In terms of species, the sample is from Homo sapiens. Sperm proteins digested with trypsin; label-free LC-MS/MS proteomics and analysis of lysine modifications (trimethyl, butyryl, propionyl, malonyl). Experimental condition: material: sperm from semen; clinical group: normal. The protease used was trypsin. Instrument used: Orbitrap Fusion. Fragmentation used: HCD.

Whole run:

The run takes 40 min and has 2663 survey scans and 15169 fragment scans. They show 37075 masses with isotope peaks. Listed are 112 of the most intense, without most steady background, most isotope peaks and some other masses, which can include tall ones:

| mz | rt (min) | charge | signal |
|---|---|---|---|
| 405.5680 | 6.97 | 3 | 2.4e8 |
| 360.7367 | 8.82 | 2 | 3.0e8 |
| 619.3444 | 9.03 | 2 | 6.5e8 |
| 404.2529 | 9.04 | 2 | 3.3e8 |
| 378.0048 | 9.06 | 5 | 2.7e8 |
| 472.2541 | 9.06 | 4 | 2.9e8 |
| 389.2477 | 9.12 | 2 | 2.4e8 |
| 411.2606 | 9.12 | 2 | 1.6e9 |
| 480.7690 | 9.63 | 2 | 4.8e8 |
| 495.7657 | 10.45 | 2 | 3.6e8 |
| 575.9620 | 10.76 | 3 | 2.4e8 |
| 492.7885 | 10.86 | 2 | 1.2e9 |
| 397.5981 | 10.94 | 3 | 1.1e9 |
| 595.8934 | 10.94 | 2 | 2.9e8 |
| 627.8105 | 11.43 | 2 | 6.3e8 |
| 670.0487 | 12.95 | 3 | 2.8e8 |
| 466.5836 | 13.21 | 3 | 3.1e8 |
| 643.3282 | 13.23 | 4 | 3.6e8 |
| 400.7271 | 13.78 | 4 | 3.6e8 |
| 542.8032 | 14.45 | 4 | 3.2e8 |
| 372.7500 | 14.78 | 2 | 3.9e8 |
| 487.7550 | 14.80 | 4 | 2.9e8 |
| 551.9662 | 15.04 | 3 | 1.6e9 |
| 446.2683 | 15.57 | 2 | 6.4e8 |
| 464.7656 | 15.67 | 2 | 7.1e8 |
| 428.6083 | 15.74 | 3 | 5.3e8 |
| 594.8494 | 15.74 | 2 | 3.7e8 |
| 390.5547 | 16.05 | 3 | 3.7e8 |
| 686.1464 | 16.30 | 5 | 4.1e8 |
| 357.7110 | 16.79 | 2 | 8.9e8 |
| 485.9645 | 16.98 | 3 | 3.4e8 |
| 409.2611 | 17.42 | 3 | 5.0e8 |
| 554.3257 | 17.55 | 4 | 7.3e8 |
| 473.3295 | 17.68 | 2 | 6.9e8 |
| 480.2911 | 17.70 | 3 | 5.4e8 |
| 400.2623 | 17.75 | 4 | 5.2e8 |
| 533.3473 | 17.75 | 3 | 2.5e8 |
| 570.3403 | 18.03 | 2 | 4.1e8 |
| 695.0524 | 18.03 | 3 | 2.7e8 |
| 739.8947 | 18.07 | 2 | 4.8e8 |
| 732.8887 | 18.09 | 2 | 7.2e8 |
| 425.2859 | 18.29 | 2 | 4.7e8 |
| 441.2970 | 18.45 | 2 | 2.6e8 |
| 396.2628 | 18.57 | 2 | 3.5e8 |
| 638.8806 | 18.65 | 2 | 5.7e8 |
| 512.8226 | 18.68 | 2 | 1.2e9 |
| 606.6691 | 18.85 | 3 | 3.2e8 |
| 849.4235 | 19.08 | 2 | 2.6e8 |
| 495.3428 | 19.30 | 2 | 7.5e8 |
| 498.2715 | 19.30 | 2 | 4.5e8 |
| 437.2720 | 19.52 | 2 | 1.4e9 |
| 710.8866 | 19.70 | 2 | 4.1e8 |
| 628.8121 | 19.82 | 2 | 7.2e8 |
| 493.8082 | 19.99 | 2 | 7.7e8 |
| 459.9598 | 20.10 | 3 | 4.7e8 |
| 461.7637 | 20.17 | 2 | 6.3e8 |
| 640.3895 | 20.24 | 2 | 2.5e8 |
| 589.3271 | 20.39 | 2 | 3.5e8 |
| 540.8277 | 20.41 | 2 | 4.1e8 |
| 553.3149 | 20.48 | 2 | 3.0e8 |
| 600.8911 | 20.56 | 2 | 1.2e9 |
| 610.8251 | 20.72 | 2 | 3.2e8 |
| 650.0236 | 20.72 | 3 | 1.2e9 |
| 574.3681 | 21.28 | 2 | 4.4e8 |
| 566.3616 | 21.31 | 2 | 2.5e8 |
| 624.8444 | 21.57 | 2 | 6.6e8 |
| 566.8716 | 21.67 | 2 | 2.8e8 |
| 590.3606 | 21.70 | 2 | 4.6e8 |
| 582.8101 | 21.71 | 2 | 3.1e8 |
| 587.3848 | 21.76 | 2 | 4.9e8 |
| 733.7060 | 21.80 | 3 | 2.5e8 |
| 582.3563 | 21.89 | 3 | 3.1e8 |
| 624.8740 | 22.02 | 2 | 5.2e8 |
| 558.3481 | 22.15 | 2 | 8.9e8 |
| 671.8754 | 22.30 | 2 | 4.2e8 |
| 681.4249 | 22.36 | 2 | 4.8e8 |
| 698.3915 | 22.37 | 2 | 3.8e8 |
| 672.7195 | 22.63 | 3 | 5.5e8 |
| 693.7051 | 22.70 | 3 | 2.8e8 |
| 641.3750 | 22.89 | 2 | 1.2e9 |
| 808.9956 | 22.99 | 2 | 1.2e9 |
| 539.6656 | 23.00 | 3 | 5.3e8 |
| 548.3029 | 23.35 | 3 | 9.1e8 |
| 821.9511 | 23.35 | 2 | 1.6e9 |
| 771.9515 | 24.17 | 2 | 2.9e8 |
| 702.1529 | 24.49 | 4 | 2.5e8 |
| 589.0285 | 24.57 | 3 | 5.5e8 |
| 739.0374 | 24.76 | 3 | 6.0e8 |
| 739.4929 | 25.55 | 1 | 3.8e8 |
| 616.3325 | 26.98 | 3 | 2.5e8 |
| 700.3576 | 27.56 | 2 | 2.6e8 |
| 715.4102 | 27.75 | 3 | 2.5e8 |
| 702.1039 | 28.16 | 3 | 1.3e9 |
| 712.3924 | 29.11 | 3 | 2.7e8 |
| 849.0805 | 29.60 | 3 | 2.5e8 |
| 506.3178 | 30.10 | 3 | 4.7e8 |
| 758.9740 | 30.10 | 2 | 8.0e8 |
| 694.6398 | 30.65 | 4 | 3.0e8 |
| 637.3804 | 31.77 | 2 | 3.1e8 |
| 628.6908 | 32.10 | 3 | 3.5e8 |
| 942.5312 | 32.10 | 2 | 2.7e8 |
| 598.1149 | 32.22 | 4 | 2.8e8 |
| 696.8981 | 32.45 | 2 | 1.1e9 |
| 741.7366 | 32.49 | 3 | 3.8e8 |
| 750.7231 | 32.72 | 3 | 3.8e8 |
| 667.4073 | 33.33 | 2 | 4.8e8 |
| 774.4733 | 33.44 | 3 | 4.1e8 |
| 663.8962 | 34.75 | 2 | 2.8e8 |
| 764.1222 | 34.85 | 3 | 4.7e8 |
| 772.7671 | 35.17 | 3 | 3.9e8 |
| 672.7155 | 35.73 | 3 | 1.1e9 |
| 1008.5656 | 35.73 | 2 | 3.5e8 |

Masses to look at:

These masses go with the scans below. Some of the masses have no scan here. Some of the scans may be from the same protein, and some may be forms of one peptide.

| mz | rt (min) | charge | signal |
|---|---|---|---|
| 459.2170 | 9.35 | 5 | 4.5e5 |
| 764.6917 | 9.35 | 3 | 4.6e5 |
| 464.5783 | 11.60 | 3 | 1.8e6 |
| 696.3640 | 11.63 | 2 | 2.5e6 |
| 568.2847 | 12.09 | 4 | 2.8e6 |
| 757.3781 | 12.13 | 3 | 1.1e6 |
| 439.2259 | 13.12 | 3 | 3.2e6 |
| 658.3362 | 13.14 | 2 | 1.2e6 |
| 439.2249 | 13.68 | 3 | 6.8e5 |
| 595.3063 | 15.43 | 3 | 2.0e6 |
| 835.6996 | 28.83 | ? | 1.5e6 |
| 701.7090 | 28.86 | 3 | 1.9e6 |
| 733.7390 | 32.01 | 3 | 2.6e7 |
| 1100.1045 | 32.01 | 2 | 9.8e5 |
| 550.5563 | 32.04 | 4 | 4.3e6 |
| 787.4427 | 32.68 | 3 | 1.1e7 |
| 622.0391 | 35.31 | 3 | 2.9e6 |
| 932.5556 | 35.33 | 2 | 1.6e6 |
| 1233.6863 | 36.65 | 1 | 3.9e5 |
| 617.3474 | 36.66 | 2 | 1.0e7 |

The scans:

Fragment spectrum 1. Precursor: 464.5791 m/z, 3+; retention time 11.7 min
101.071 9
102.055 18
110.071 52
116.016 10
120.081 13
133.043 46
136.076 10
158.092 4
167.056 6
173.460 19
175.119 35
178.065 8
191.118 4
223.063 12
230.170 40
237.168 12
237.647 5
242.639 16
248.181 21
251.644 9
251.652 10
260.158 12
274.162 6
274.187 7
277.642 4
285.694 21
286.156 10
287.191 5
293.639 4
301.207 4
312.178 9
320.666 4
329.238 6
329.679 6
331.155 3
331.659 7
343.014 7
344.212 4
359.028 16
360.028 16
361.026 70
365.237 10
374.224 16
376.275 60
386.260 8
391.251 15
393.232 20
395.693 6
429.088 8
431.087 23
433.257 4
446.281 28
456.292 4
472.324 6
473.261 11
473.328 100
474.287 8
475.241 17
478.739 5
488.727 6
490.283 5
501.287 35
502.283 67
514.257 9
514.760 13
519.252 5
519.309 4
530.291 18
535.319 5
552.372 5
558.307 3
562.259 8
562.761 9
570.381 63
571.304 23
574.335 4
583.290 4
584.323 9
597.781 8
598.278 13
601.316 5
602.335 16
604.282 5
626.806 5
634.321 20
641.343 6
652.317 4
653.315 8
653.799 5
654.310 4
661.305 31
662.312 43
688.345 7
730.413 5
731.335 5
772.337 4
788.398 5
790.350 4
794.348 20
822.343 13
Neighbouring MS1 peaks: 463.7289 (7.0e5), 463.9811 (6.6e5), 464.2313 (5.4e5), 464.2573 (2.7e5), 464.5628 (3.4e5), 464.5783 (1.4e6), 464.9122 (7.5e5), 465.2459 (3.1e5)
Matches:
#1 (tmt)-GSQC(cam)C(cam)PPK(tmt) - very high
Protein: Sperm mitochondrial-associated cysteine-rich protein (SMCP, P49901)
Fragment matches: y2 = 473.328, b3 = 502.283, y3 = 570.381, y1 = 376.275, immonium C(cam) = 133.043, b4 = 662.312, whole tag = 230.170, y3++ = 285.694, a4 = 634.321, a5 = 794.348, b2 = 374.224, b5 = 822.343, y2++ = 237.168, immonium Q = 101.071, a3 = 474.287, y4 = 730.413, y3-H2O = 552.372, b1 = 287.191
Probably co-isolated: (tmt)-VGDTEGEYHR (3+), giving y1 = 175.119, y2 = 312.178, b2 = 386.260, y3 = 475.241, b3 = 501.287, b4 = 602.335, y4 = 604.282, y5 = 661.305, b6 = 788.398, y6 = 790.350

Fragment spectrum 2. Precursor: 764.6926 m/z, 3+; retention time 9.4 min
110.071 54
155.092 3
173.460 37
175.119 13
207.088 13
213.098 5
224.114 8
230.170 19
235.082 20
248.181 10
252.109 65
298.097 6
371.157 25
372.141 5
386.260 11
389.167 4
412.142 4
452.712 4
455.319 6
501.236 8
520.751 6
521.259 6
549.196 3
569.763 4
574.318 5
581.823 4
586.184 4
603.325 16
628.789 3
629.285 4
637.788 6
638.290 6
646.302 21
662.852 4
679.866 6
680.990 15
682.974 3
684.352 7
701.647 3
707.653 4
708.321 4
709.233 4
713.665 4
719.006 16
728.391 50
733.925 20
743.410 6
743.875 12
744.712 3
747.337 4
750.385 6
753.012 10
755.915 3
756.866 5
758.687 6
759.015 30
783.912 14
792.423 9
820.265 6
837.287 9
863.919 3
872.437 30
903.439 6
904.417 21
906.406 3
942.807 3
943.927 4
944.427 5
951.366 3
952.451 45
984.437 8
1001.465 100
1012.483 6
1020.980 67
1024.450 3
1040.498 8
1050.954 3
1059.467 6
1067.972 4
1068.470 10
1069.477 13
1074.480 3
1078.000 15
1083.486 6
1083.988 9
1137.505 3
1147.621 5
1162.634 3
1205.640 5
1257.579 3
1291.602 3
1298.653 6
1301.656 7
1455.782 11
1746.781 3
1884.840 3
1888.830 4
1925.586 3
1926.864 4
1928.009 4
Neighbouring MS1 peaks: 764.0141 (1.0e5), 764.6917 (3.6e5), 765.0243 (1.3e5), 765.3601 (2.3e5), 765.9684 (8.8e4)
Matches:
#1 HNHC(cam)C(cam)QPK(tmt)PPC(cam)C(cam)IQAR - very high
Protein: Sperm mitochondrial-associated cysteine-rich protein (SMCP, P49901)
Fragment matches: y8 = 1001.465, y14++ = 1020.980, b2 = 252.109, immonium H = 110.071, y10++ = 728.391, y13++ = 952.451, prec-NH3+++ = 759.015, y12++ = 872.437, b3-H2O = 371.157, y7 = 904.417, b8++ = 646.302, b2-NH3 = 235.082, whole tag = 230.170, y15+++ = 719.006, y15++ = 1078.000, y14+++ = 680.990, y11-NH3++ = 783.912, y1 = 175.119, y10 = 1455.782, b6 = 837.287, y11++ = 792.423, y8++ = 501.236, a2 = 224.114, y8-NH3 = 984.437, b8-NH3++ M+1 = 638.290, y9++ = 679.866, prec-H2O+++ = 758.687, int. PK(tmt) = 455.319, b8-NH3++ = 637.788, int. C(cam)QPK(tmt) = 743.410, int. HC(cam) = 298.097, b15++ = 1059.467, b6-NH3 = 820.265, b3-NH3 = 372.141, int. HC(cam)C(cam)Q = 586.184, int. NHC(cam) = 412.142, b3 = 389.167, b5 = 709.233, y7++ = 452.712, b15-NH3++ = 1050.954, y12-NH3++ = 863.919, b4 = 549.196, b8 = 1291.602

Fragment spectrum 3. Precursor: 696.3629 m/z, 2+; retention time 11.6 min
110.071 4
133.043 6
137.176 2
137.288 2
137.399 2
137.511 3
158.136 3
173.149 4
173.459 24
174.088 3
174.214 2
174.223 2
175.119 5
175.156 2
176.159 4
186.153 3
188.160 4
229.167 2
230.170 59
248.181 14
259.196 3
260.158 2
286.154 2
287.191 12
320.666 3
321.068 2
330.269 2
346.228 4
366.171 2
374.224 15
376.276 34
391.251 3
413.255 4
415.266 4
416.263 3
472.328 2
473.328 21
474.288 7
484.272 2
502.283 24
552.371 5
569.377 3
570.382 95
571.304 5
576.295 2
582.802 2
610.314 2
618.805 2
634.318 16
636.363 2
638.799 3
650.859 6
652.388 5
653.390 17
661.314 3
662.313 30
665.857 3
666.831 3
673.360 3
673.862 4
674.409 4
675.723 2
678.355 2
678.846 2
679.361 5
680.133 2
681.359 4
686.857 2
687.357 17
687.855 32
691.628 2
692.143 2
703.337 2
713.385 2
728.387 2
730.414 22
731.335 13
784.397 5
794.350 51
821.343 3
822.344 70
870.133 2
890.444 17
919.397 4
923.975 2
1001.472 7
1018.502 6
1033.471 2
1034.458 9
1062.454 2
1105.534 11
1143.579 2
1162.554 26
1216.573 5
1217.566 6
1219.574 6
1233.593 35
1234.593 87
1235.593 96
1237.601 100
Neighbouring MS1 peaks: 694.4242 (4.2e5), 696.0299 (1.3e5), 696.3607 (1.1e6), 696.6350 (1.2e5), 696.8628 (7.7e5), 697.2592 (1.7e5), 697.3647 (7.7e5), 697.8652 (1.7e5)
Same neutral mass as scan 1, in a different charge state and at about the same time. The peaks in common include that scan's b2, b3, b4, b5, y1, y2, y3 and y4.
Matches:
#1 (tmt)-GSQC(cam)C(cam)PPK(tmt) - very high
Protein: Sperm mitochondrial-associated cysteine-rich protein (SMCP, P49901)
Fragment matches: y3 = 570.382, b5 = 822.344, whole tag = 230.170, a5 = 794.350, y1 = 376.276, prec-NH3++ = 687.855, b4 = 662.313, b3 = 502.283, y4 = 730.414, y2 = 473.328, y5 = 890.444, prec-H2O++ = 687.357, a4 = 634.318, b2 = 374.224, b1 = 287.191, y7 = 1105.534, y6-NH3 = 1001.472, a3 = 474.288, y6 = 1018.502, immonium C(cam) = 133.043, y3-H2O = 552.371, b6 = 919.397, a2 = 346.228, a1 = 259.196, b3-H2O = 484.272, y4-NH3 = 713.385

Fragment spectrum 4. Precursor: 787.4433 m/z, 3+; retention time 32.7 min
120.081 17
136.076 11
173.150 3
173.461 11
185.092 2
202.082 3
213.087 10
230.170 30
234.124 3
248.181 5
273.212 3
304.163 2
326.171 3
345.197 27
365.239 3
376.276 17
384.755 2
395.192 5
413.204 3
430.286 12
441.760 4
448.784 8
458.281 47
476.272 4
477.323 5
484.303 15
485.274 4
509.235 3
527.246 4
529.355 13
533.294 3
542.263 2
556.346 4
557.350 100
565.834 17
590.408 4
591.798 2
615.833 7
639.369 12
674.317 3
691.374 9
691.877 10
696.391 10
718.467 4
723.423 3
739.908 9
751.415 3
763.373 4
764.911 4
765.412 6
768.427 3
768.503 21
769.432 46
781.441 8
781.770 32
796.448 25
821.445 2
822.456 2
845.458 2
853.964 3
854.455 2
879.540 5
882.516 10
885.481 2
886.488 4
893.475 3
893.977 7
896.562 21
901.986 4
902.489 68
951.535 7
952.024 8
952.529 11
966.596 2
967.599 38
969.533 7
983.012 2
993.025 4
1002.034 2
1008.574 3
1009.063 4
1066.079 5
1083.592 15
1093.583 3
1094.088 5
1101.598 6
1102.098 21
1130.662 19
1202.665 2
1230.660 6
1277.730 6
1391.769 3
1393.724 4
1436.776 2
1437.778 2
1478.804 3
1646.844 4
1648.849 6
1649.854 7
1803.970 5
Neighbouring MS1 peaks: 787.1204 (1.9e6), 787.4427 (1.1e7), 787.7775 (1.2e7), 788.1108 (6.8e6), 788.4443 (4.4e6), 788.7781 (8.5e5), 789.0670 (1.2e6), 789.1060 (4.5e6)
Matches: unidentified

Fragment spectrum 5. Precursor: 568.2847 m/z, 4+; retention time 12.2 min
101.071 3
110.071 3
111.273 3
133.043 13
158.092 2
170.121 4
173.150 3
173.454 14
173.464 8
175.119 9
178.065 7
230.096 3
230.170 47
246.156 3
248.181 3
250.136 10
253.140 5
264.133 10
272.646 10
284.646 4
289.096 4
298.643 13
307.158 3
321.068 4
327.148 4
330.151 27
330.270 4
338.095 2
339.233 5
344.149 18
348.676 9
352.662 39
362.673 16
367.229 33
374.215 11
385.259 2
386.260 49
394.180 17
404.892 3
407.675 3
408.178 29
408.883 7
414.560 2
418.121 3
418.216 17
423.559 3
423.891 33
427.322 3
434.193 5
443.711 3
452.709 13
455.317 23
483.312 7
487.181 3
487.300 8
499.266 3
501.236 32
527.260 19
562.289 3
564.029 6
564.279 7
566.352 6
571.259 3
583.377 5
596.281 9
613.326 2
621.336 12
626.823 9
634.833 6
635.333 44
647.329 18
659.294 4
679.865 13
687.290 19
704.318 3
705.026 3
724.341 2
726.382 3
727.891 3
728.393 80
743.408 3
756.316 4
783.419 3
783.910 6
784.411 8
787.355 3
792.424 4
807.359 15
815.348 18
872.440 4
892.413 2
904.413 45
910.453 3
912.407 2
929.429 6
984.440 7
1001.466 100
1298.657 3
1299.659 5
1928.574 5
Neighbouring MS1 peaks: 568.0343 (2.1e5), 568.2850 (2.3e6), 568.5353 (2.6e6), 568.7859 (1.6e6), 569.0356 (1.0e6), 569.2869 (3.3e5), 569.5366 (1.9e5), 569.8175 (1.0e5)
Against scan 2, the neutral mass is about 21.95 Da lighter. Shared peaks include that scan's y7, y7++, y8, y8++, y9++, y10++, y11++ and y12++. Shifted by that mass, divided by the ion's charge: that scan's b3 to 367.229 (b1 here), b4 to 527.260 (b2 here), b5 to 687.290 (b3 here), b6 to 815.348 (b4 here), b8++ to 635.333 (b6++ here).
Matches:
#1 (tmt)-HC(cam)C(cam)QPK(tmt)PPC(cam)C(cam)IQAR - very high
Protein: Sperm mitochondrial-associated cysteine-rich protein (SMCP, P49901)
Fragment matches: y8 = 1001.466, y10++ = 728.393, whole tag = 230.170, y7 = 904.413, b6++ = 635.333, b6+++ = 423.891, b1 = 367.229, y8++ = 501.236, b4++ = 408.178, int. PK(tmt) = 455.317, b2 = 527.260, b3 = 687.290, b4 = 815.348, b3++ = 344.149, y5 = 647.329, y6 = 807.359, y9++ = 679.865, y7++ = 452.709, immonium C(cam) = 133.043, y3 = 374.215, b2++ = 264.133, b6-NH3++ = 626.823, y1 = 175.119, y4 = 487.300, y11-NH3++ M+1 = 784.411, y8-NH3 = 984.440, prec-NH3++++ M+1 = 564.279, y11-NH3++ = 783.910, prec-NH3++++ = 564.029, int. QPK(tmt) = 583.377, a1 = 339.233, y12++ = 872.440, int. C(cam)Q = 289.096, int. C(cam)C(cam) = 321.068, a3 = 659.294, int. PPC(cam)C(cam)IQ = 756.316, y11++ = 792.424, int. PK(tmt)-CO = 427.322, immonium Q = 101.071, y2 = 246.156, a4 = 787.355, int. PC(cam)C(cam) = 418.121, immonium H = 110.071, int. C(cam)QPK(tmt) = 743.408, a2 = 499.266, b10++ = 892.413, y1-NH3 = 158.092, b5 = 912.407

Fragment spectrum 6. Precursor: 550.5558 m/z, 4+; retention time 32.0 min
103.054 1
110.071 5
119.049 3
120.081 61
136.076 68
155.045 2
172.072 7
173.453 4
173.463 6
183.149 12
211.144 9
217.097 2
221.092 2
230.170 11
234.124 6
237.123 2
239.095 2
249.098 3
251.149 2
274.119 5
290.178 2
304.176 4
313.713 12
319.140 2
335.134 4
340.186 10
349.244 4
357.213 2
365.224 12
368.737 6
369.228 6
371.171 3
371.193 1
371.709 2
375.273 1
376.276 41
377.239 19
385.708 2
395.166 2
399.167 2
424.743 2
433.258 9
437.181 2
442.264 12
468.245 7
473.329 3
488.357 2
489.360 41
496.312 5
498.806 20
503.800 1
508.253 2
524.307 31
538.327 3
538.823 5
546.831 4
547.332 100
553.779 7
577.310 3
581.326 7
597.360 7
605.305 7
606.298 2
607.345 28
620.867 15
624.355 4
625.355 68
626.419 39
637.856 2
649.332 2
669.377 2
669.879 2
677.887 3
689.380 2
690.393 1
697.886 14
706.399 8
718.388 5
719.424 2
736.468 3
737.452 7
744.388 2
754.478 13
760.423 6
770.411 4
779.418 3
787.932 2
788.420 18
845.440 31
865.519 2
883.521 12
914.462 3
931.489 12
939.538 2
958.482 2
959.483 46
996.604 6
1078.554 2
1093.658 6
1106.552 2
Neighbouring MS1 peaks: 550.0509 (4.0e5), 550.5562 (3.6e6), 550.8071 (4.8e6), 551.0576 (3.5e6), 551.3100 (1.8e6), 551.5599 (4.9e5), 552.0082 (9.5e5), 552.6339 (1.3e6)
Matches:
#1 (tmt)-FFTYGNFPLEQHLK(tmt) - very high
Protein: Presequence protease, mitochondrial (PITRM1, Q5JRX3)
Fragment matches: y7++ = 547.332, b3 = 625.355, immonium Y = 136.076, immonium F = 120.081, b6 = 959.483, y1 = 376.276, y2 = 489.360, y3 = 626.419, b2 = 524.307, b5 = 845.440, b3-H2O = 607.345, y6++ = 498.806, b1 = 377.239, b4 = 788.420, y8++ = 620.867, y10-NH3++ = 697.886, y4 = 754.478, y7+++ = 365.224, int. PL-CO = 183.149, y5 = 883.521, y5++ = 442.264, y3++ = 313.713, a6 = 931.489, whole tag = 230.170, int. PLE = 340.186, y5-H2O++ = 433.258, int. PL = 211.144, y10++ = 706.399, a3 = 597.360, int. PLEQH = 605.305, int. PLEQ = 468.245, y4-NH3 = 737.452, int. GN = 172.072, y4-NH3++ = 369.228, y7 = 1093.658, y6 = 996.604, a4 = 760.423, a2 = 496.312, int. PLEQHL = 718.388, y7-NH3++ = 538.823, immonium H = 110.071, int. YGN = 335.134, b4-H2O = 770.411, a1 = 349.244, y9++ = 677.887, y7-H2O++ = 538.327, y11-NH3++ = 779.418, y4-H2O = 736.468, int. YG = 221.092, a7 = 1078.554, int. EQH = 395.166, y9-NH3++ M+1 = 669.879, int. LEQH = 508.253, y9-NH3++ = 669.377, int. HL = 251.149, b7 = 1106.552, int. GNF = 319.140, y11++ = 787.932, int. LEQ = 371.193

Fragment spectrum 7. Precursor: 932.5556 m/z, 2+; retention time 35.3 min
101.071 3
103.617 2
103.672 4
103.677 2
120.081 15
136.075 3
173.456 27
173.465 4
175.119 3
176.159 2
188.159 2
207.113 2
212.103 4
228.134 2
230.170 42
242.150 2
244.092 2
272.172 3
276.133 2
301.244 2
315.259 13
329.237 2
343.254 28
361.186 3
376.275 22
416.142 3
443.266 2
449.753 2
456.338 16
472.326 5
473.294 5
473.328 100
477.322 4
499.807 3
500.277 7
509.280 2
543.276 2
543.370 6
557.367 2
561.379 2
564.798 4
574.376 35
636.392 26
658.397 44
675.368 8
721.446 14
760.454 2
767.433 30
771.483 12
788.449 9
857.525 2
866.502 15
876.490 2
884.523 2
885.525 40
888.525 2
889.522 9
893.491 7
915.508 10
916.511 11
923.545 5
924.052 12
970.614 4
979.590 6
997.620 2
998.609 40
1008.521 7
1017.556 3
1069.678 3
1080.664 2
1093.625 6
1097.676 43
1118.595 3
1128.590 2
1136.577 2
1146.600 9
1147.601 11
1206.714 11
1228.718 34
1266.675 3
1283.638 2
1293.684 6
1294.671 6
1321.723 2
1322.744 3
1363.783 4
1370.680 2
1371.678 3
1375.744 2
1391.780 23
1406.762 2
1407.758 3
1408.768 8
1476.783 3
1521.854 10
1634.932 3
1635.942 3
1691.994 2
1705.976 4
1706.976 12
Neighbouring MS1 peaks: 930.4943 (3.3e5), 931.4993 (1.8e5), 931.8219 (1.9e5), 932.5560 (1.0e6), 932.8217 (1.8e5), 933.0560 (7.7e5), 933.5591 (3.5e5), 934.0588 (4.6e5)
Matches:
#1 (tmt)-ILSDLNLVMYPK(tmt) - very high
Protein: F-actin-capping protein subunit alpha-3 (CAPZA3, Q96KX2)
Fragment matches: y2 = 473.328, b4 = 658.397, b8 = 1097.676, whole tag = 230.170, b7 = 998.609, b6 = 885.525, b9 = 1228.718, y4 = 767.433, b1 = 343.254, y3 = 636.392, b10 = 1391.780, y1 = 376.275, b2 = 456.338, y5 = 866.502, a1 = 315.259, b5 = 771.483, y8 = 1206.714, y11 = 1521.854, y10 = 1408.768, y7 = 1093.625, y6 = 979.590, b3 = 543.370, prec-H2O++ = 923.545, a7 = 970.614, a10 = 1363.783, immonium Y = 136.075, a8 = 1069.678, a6 = 857.525, int. LN = 228.134

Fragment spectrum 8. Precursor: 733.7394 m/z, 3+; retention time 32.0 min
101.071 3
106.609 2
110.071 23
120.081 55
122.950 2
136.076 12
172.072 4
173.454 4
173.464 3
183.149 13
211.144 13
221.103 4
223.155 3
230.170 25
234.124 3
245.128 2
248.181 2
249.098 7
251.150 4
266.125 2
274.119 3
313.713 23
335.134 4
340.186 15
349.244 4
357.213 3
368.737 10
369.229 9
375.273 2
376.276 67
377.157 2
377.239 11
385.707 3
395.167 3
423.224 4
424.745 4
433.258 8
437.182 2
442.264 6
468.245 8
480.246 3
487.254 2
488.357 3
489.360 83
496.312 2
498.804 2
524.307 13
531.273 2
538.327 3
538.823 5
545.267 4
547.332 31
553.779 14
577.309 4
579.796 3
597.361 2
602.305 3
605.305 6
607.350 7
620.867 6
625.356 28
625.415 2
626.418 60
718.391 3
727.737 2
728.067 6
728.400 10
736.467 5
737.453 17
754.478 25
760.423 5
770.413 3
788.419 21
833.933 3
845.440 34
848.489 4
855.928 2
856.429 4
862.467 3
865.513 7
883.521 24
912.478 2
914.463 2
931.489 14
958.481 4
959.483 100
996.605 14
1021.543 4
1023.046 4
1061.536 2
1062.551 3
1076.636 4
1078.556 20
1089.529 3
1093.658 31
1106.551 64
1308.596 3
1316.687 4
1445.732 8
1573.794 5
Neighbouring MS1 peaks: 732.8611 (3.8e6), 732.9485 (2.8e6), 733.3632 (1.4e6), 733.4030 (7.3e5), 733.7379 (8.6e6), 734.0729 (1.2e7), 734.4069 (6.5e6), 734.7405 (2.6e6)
The same neutral mass as scan 6, in a different charge state and at about the same time. Shared peaks include that scan's y4, y5, y5++, y6, y6++, y7, y7++ and y8++.
Matches:
#1 (tmt)-FFTYGNFPLEQHLK(tmt) - very high
Protein: Presequence protease, mitochondrial (PITRM1, Q5JRX3)
Fragment matches: b6 = 959.483, y2 = 489.360, y1 = 376.276, b7 = 1106.551, y3 = 626.418, immonium F = 120.081, b5 = 845.440, y7++ = 547.332, y7 = 1093.658, b3 = 625.356, whole tag = 230.170, y4 = 754.478, y5 = 883.521, y3++ = 313.713, immonium H = 110.071, b4 = 788.419, a7 = 1078.556, y4-NH3 = 737.453, int. PLE = 340.186, a6 = 931.489, y6 = 996.605, b2 = 524.307, int. PL-CO = 183.149, int. PL = 211.144, immonium Y = 136.076, b1 = 377.239, prec-NH3+++ M+1 = 728.400, y4-NH3++ = 369.229, int. PLEQ = 468.245, b10 = 1445.732, y5-H2O++ = 433.258, y5-H2O = 865.513, b3-H2O = 607.350, y8++ = 620.867, prec-NH3+++ = 728.067, y5++ = 442.264, int. PLEQH = 605.305, b11 = 1573.794, y4-H2O = 736.467, y7-NH3++ = 538.823, a4 = 760.423, b9 = 1316.687, int. GN = 172.072, a1 = 349.244, b12++ M+1 = 856.429, y7-NH3 = 1076.636, int. HL = 251.150, int. YGN = 335.134, y7-H2O++ = 538.327, int. PLEQHL = 718.391, immonium Q = 101.071, int. HL-CO = 223.155, int. EQH = 395.167, b7-NH3 = 1089.529, b4-H2O = 770.413, b13++ = 912.478, prec-H2O+++ = 727.737, y6++ = 498.804, a2 = 496.312, b12++ = 855.928, int. EQH-H2O = 377.157, int. FPLE = 487.254, a3 = 597.361, int. FP = 245.128, int. QH = 266.125

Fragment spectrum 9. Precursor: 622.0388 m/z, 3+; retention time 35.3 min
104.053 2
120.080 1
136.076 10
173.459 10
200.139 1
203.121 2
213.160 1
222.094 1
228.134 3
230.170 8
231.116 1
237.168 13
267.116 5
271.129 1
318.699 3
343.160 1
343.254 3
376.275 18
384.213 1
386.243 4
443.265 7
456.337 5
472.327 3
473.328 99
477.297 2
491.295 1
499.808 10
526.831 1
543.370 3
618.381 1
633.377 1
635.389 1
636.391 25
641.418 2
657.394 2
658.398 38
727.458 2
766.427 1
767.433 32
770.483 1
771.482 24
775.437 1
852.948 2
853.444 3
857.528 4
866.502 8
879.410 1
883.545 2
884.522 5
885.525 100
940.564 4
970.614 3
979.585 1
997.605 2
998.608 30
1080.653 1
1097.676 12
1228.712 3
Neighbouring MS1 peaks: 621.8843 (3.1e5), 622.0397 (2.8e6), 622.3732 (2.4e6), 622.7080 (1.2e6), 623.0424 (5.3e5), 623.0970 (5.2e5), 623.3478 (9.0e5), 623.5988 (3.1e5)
Same neutral mass as scan 7, in a different charge state and at about the same time. Recurring here: scan 7's b8, b9, y1, y2, y3, y4, y5 and y6.
Matches:
#1 (tmt)-ILSDLNLVMYPK(tmt) - very high
Protein: F-actin-capping protein subunit alpha-3 (CAPZA3, Q96KX2)
Fragment matches: b6 = 885.525, y2 = 473.328, b4 = 658.398, y4 = 767.433, b7 = 998.608, y3 = 636.391, b5 = 771.482, y1 = 376.275, y2++ = 237.168, b8 = 1097.676, immonium Y = 136.076, whole tag = 230.170, y5 = 866.502, b2 = 456.337, a6 = 857.528, b1 = 343.254, int. LN = 228.134, a7 = 970.614, b9 = 1228.712, y3++ = 318.699, b3 = 543.370, immonium M = 104.053, int. VM-CO = 203.121, int. VM = 231.116, y3-H2O = 618.381, int. LV = 213.160, int. DLN = 343.160, int. LN-CO = 200.139, b8-NH3 = 1080.653, y6 = 979.585

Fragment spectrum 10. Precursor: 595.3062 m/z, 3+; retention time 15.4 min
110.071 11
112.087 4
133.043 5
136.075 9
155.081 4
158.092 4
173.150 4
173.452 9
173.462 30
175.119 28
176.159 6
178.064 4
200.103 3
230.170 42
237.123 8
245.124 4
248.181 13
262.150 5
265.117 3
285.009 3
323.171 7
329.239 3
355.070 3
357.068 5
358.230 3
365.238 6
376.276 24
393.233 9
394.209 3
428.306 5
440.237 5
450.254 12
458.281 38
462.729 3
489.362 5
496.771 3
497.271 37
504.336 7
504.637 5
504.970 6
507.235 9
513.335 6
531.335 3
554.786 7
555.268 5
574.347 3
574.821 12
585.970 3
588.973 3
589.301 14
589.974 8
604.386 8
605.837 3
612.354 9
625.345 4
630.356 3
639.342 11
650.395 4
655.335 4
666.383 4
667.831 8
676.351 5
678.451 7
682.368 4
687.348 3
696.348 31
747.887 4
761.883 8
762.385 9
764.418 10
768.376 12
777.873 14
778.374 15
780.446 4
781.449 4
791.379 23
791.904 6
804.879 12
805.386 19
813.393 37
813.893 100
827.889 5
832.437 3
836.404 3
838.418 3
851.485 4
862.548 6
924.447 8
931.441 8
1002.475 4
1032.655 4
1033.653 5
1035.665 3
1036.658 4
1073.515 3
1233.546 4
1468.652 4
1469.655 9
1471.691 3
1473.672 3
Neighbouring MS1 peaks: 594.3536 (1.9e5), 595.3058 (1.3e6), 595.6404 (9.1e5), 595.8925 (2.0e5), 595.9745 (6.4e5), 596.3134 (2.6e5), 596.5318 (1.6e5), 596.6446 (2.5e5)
Matches:
#1 (tmt)-YGPEDK(tmt)ENMSR - very high
Protein: Bis(5'-adenosyl)-triphosphatase ENPP4 (ENPP4, Q9Y6X5)
Fragment matches: whole tag = 230.170, y6++ = 497.271, y10++ = 696.348, y1 = 175.119, b5 = 791.379, prec-H2O+++ = 589.301, b2 = 450.254, b6++ = 574.821, b7++ = 639.342, b9++ M+1 = 762.385, y4 = 507.235, b1 = 393.233, immonium Y = 136.075, b9++ = 761.883, y9++ = 667.831, y7++ = 554.786, a1 = 365.238, b4 = 676.351, y2 = 262.150, y1-NH3 = 158.092, immonium R-NH3 = 112.087, y2-NH3 = 245.124

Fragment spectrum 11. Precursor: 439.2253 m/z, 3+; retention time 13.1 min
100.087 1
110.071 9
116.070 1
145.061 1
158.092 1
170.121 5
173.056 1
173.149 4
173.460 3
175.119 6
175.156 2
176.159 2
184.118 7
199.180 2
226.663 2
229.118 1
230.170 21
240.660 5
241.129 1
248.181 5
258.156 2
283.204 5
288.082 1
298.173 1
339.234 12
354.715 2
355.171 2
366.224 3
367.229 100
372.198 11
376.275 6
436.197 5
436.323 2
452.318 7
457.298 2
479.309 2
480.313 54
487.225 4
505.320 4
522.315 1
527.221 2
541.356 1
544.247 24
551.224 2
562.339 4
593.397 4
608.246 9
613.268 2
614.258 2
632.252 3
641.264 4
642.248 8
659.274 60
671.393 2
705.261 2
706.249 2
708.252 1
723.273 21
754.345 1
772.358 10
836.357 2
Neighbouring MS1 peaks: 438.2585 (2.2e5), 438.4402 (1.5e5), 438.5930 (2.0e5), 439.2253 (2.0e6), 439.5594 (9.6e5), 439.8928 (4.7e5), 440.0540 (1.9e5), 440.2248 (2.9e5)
Matches:
#1 (tmt)-HLLN(deam)GDNM(ox)R - very high
Protein: Presequence protease, mitochondrial (PITRM1, Q5JRX3)
Fragment matches: b1 = 367.229, y6-CH4SO = 659.274, b2 = 480.313, y5-CH4SO = 544.247, whole tag = 230.170, y6 = 723.273, a1 = 339.234, y3-CH4SO = 372.198, y7-CH4SO = 772.358, y5 = 608.246, immonium H = 110.071, b1++ = 184.118, a2 = 452.318, y1 = 175.119, y3 = 436.197, b2++ = 240.660, b3 = 593.397, y4-CH4SO = 487.225, y7 = 836.357, b4++ = 354.715, y6-H2O = 705.261, y6-NH3 = 706.249, y2-CH4SO = 258.156, y4 = 551.224, y1-NH3 = 158.092, int. N(deam)GD = 288.082, int. N(deam)G = 173.056, int. N(deam)G-CO = 145.061, int. LN(deam) = 229.118

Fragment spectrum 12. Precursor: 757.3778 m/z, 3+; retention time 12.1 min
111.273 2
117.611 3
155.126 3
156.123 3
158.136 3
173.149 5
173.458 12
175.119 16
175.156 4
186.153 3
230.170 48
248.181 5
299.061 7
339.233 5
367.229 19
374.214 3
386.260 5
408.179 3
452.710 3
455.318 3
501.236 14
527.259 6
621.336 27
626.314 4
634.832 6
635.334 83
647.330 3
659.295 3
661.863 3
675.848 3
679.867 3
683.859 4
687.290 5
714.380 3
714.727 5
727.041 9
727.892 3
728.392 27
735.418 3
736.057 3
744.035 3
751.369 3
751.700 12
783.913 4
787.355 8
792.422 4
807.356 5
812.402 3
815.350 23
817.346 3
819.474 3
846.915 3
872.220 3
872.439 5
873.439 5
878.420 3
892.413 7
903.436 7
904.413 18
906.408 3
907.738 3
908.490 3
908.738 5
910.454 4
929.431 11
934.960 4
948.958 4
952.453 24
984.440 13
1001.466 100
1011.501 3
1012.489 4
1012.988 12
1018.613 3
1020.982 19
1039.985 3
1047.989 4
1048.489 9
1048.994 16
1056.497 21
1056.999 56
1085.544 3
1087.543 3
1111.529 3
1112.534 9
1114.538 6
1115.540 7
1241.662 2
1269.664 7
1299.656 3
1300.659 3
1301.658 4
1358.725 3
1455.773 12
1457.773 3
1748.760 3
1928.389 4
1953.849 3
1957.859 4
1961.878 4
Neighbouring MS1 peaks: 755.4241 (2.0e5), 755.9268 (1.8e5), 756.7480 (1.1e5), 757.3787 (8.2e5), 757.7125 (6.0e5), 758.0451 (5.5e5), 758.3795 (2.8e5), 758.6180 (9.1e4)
The same neutral mass as scan 5, in a different charge state and at about the same time. The peaks in common include that scan's y7, y7++, y8, y8++, y9++, y10++, y11++ and y12++.
Matches:
#1 (tmt)-HC(cam)C(cam)QPK(tmt)PPC(cam)C(cam)IQAR - very high
Protein: Sperm mitochondrial-associated cysteine-rich protein (SMCP, P49901)
Fragment matches: y8 = 1001.466, b6++ = 635.334, whole tag = 230.170, y10++ = 728.392, y13++ = 952.453, b4 = 815.350, b1 = 367.229, y7 = 904.413, y1 = 175.119, y8++ = 501.236, y8-NH3 = 984.440, b12++ = 1012.988, y10 = 1455.773, prec-NH3+++ = 751.700, a4 = 787.355, b10++ = 892.413, b6 = 1269.664, b2 = 527.259, b3 = 687.290, a1 = 339.233, y6 = 807.356, y12++ = 872.439, y11++ = 792.422, b11++ = 948.958, b7++ = 683.859, y11-NH3++ = 783.913, a3 = 659.295, y9 = 1358.725, int. PK(tmt) = 455.318, y5 = 647.330, prec-H2O+++ = 751.369, b4++ = 408.179, y7++ = 452.710, y3 = 374.214, y9++ = 679.867, b13-NH3++ = 1039.985, b9++ = 812.402, a6 = 1241.662

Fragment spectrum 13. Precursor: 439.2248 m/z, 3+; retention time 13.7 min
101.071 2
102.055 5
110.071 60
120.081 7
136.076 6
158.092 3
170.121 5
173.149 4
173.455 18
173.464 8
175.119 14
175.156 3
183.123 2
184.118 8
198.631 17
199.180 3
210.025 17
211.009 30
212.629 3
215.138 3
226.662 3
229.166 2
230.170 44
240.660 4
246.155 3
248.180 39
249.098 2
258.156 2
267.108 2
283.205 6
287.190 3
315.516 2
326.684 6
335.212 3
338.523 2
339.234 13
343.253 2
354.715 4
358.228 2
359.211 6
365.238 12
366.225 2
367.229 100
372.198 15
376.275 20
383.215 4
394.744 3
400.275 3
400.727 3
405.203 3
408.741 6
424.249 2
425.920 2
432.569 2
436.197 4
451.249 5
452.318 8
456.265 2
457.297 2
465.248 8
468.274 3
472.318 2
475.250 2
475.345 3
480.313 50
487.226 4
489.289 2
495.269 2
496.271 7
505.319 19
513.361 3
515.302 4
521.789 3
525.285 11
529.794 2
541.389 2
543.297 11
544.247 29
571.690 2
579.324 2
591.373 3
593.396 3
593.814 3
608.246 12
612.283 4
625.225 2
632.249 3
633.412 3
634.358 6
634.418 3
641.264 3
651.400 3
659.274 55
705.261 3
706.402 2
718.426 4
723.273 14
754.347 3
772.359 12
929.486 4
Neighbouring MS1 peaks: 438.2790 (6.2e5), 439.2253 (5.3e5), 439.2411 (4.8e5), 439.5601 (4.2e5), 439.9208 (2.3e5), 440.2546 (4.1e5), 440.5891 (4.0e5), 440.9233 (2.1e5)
The same precursor as scan 11. Shared peaks include scan 11's b2, b2++, b3, b4++, y1, y3, y5 and y6.
Matches:
#1 (tmt)-HLLN(deam)GDNM(ox)R - high
Protein: Presequence protease, mitochondrial (PITRM1, Q5JRX3)
Fragment matches: b1 = 367.229, immonium H = 110.071, y6-CH4SO = 659.274, b2 = 480.313, whole tag = 230.170, y5-CH4SO = 544.247, y3-CH4SO = 372.198, y6 = 723.273, y1 = 175.119, a1 = 339.234, y5 = 608.246, y7-CH4SO = 772.359, b1++ = 184.118, a2 = 452.318, b4++ = 354.715, b2++ = 240.660, y4-CH4SO = 487.226, y3 = 436.197, y1-NH3 = 158.092, b3 = 593.396, y6-H2O = 705.261, y2-CH4SO = 258.156, y4-H2O++ = 267.108

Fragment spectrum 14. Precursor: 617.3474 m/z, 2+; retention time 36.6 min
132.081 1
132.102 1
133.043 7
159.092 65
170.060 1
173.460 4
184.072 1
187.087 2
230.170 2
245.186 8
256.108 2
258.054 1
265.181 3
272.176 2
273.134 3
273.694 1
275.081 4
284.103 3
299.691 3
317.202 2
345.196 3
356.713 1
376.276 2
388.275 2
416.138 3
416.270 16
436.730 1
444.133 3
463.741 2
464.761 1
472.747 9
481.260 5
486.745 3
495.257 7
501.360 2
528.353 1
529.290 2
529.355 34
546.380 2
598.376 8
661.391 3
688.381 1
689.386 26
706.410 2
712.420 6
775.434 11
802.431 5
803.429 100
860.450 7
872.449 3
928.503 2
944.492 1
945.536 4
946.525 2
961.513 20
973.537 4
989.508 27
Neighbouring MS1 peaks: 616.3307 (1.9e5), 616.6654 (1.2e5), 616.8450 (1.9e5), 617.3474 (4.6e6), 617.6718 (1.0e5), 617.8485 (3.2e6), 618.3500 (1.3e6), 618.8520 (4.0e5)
Matches:
#1 (tmt)-SVLC(cam)NWII - very high
Protein: F-actin-capping protein subunit alpha-3 (CAPZA3, Q96KX2)
Fragment matches: b5 = 803.429, immonium W = 159.092, b3 = 529.355, b6 = 989.508, b4 = 689.386, a6 = 961.513, b2 = 416.270, a5 = 775.434, y2 = 245.186, immonium C(cam) = 133.043, int. C(cam)N = 275.081, a4 = 661.391, b1 = 317.202, whole tag = 230.170, a3 = 501.360, a2 = 388.275, y1 = 132.102

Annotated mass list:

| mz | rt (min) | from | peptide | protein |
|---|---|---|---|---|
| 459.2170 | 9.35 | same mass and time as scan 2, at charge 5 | HNHC(cam)C(cam)QPK(tmt)PPC(cam)C(cam)IQAR | SMCP |
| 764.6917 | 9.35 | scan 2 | HNHC(cam)C(cam)QPK(tmt)PPC(cam)C(cam)IQAR | SMCP |
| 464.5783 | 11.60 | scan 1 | (tmt)-GSQC(cam)C(cam)PPK(tmt) | SMCP |
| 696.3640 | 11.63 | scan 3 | (tmt)-GSQC(cam)C(cam)PPK(tmt) | SMCP |
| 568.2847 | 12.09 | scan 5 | (tmt)-HC(cam)C(cam)QPK(tmt)PPC(cam)C(cam)IQAR | SMCP |
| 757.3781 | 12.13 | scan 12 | (tmt)-HC(cam)C(cam)QPK(tmt)PPC(cam)C(cam)IQAR | SMCP |
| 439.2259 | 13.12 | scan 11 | (tmt)-HLLN(deam)GDNM(ox)R | PITRM1 |
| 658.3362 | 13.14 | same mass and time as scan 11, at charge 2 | (tmt)-HLLN(deam)GDNM(ox)R | PITRM1 |
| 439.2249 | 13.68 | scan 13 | (tmt)-HLLN(deam)GDNM(ox)R | PITRM1 |
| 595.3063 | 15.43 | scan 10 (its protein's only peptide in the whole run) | (tmt)-YGPEDK(tmt)ENMSR | ENPP4 (rests on one peptide) |
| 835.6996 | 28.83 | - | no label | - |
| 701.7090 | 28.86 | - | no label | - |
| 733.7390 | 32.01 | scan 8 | (tmt)-FFTYGNFPLEQHLK(tmt) | PITRM1 |
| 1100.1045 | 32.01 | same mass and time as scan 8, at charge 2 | (tmt)-FFTYGNFPLEQHLK(tmt) | PITRM1 |
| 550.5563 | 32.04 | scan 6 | (tmt)-FFTYGNFPLEQHLK(tmt) | PITRM1 |
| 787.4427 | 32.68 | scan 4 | no label | - |
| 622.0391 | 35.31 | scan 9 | (tmt)-ILSDLNLVMYPK(tmt) | CAPZA3 |
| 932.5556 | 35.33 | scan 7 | (tmt)-ILSDLNLVMYPK(tmt) | CAPZA3 |
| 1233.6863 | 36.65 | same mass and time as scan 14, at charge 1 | (tmt)-SVLC(cam)NWII | CAPZA3 |
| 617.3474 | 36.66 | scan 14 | (tmt)-SVLC(cam)NWII | CAPZA3 |

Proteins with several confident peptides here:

- Scans 1, 2, 3, 5 and 12: 3 peptides of Sperm mitochondrial-associated cysteine-rich protein (SMCP, P49901). These scans cover residues 47-70 of its 116 residues.
- Scans 6, 8, 11 and 13: 2 peptides of Presequence protease, mitochondrial (PITRM1, Q5JRX3). These scans cover residues 265-278 and 771-779 of its 1037 residues.
- Scans 7, 9 and 14: 2 peptides of F-actin-capping protein subunit alpha-3 (CAPZA3, Q96KX2). These scans cover residues 272-283 and 292-299 of its 299 residues.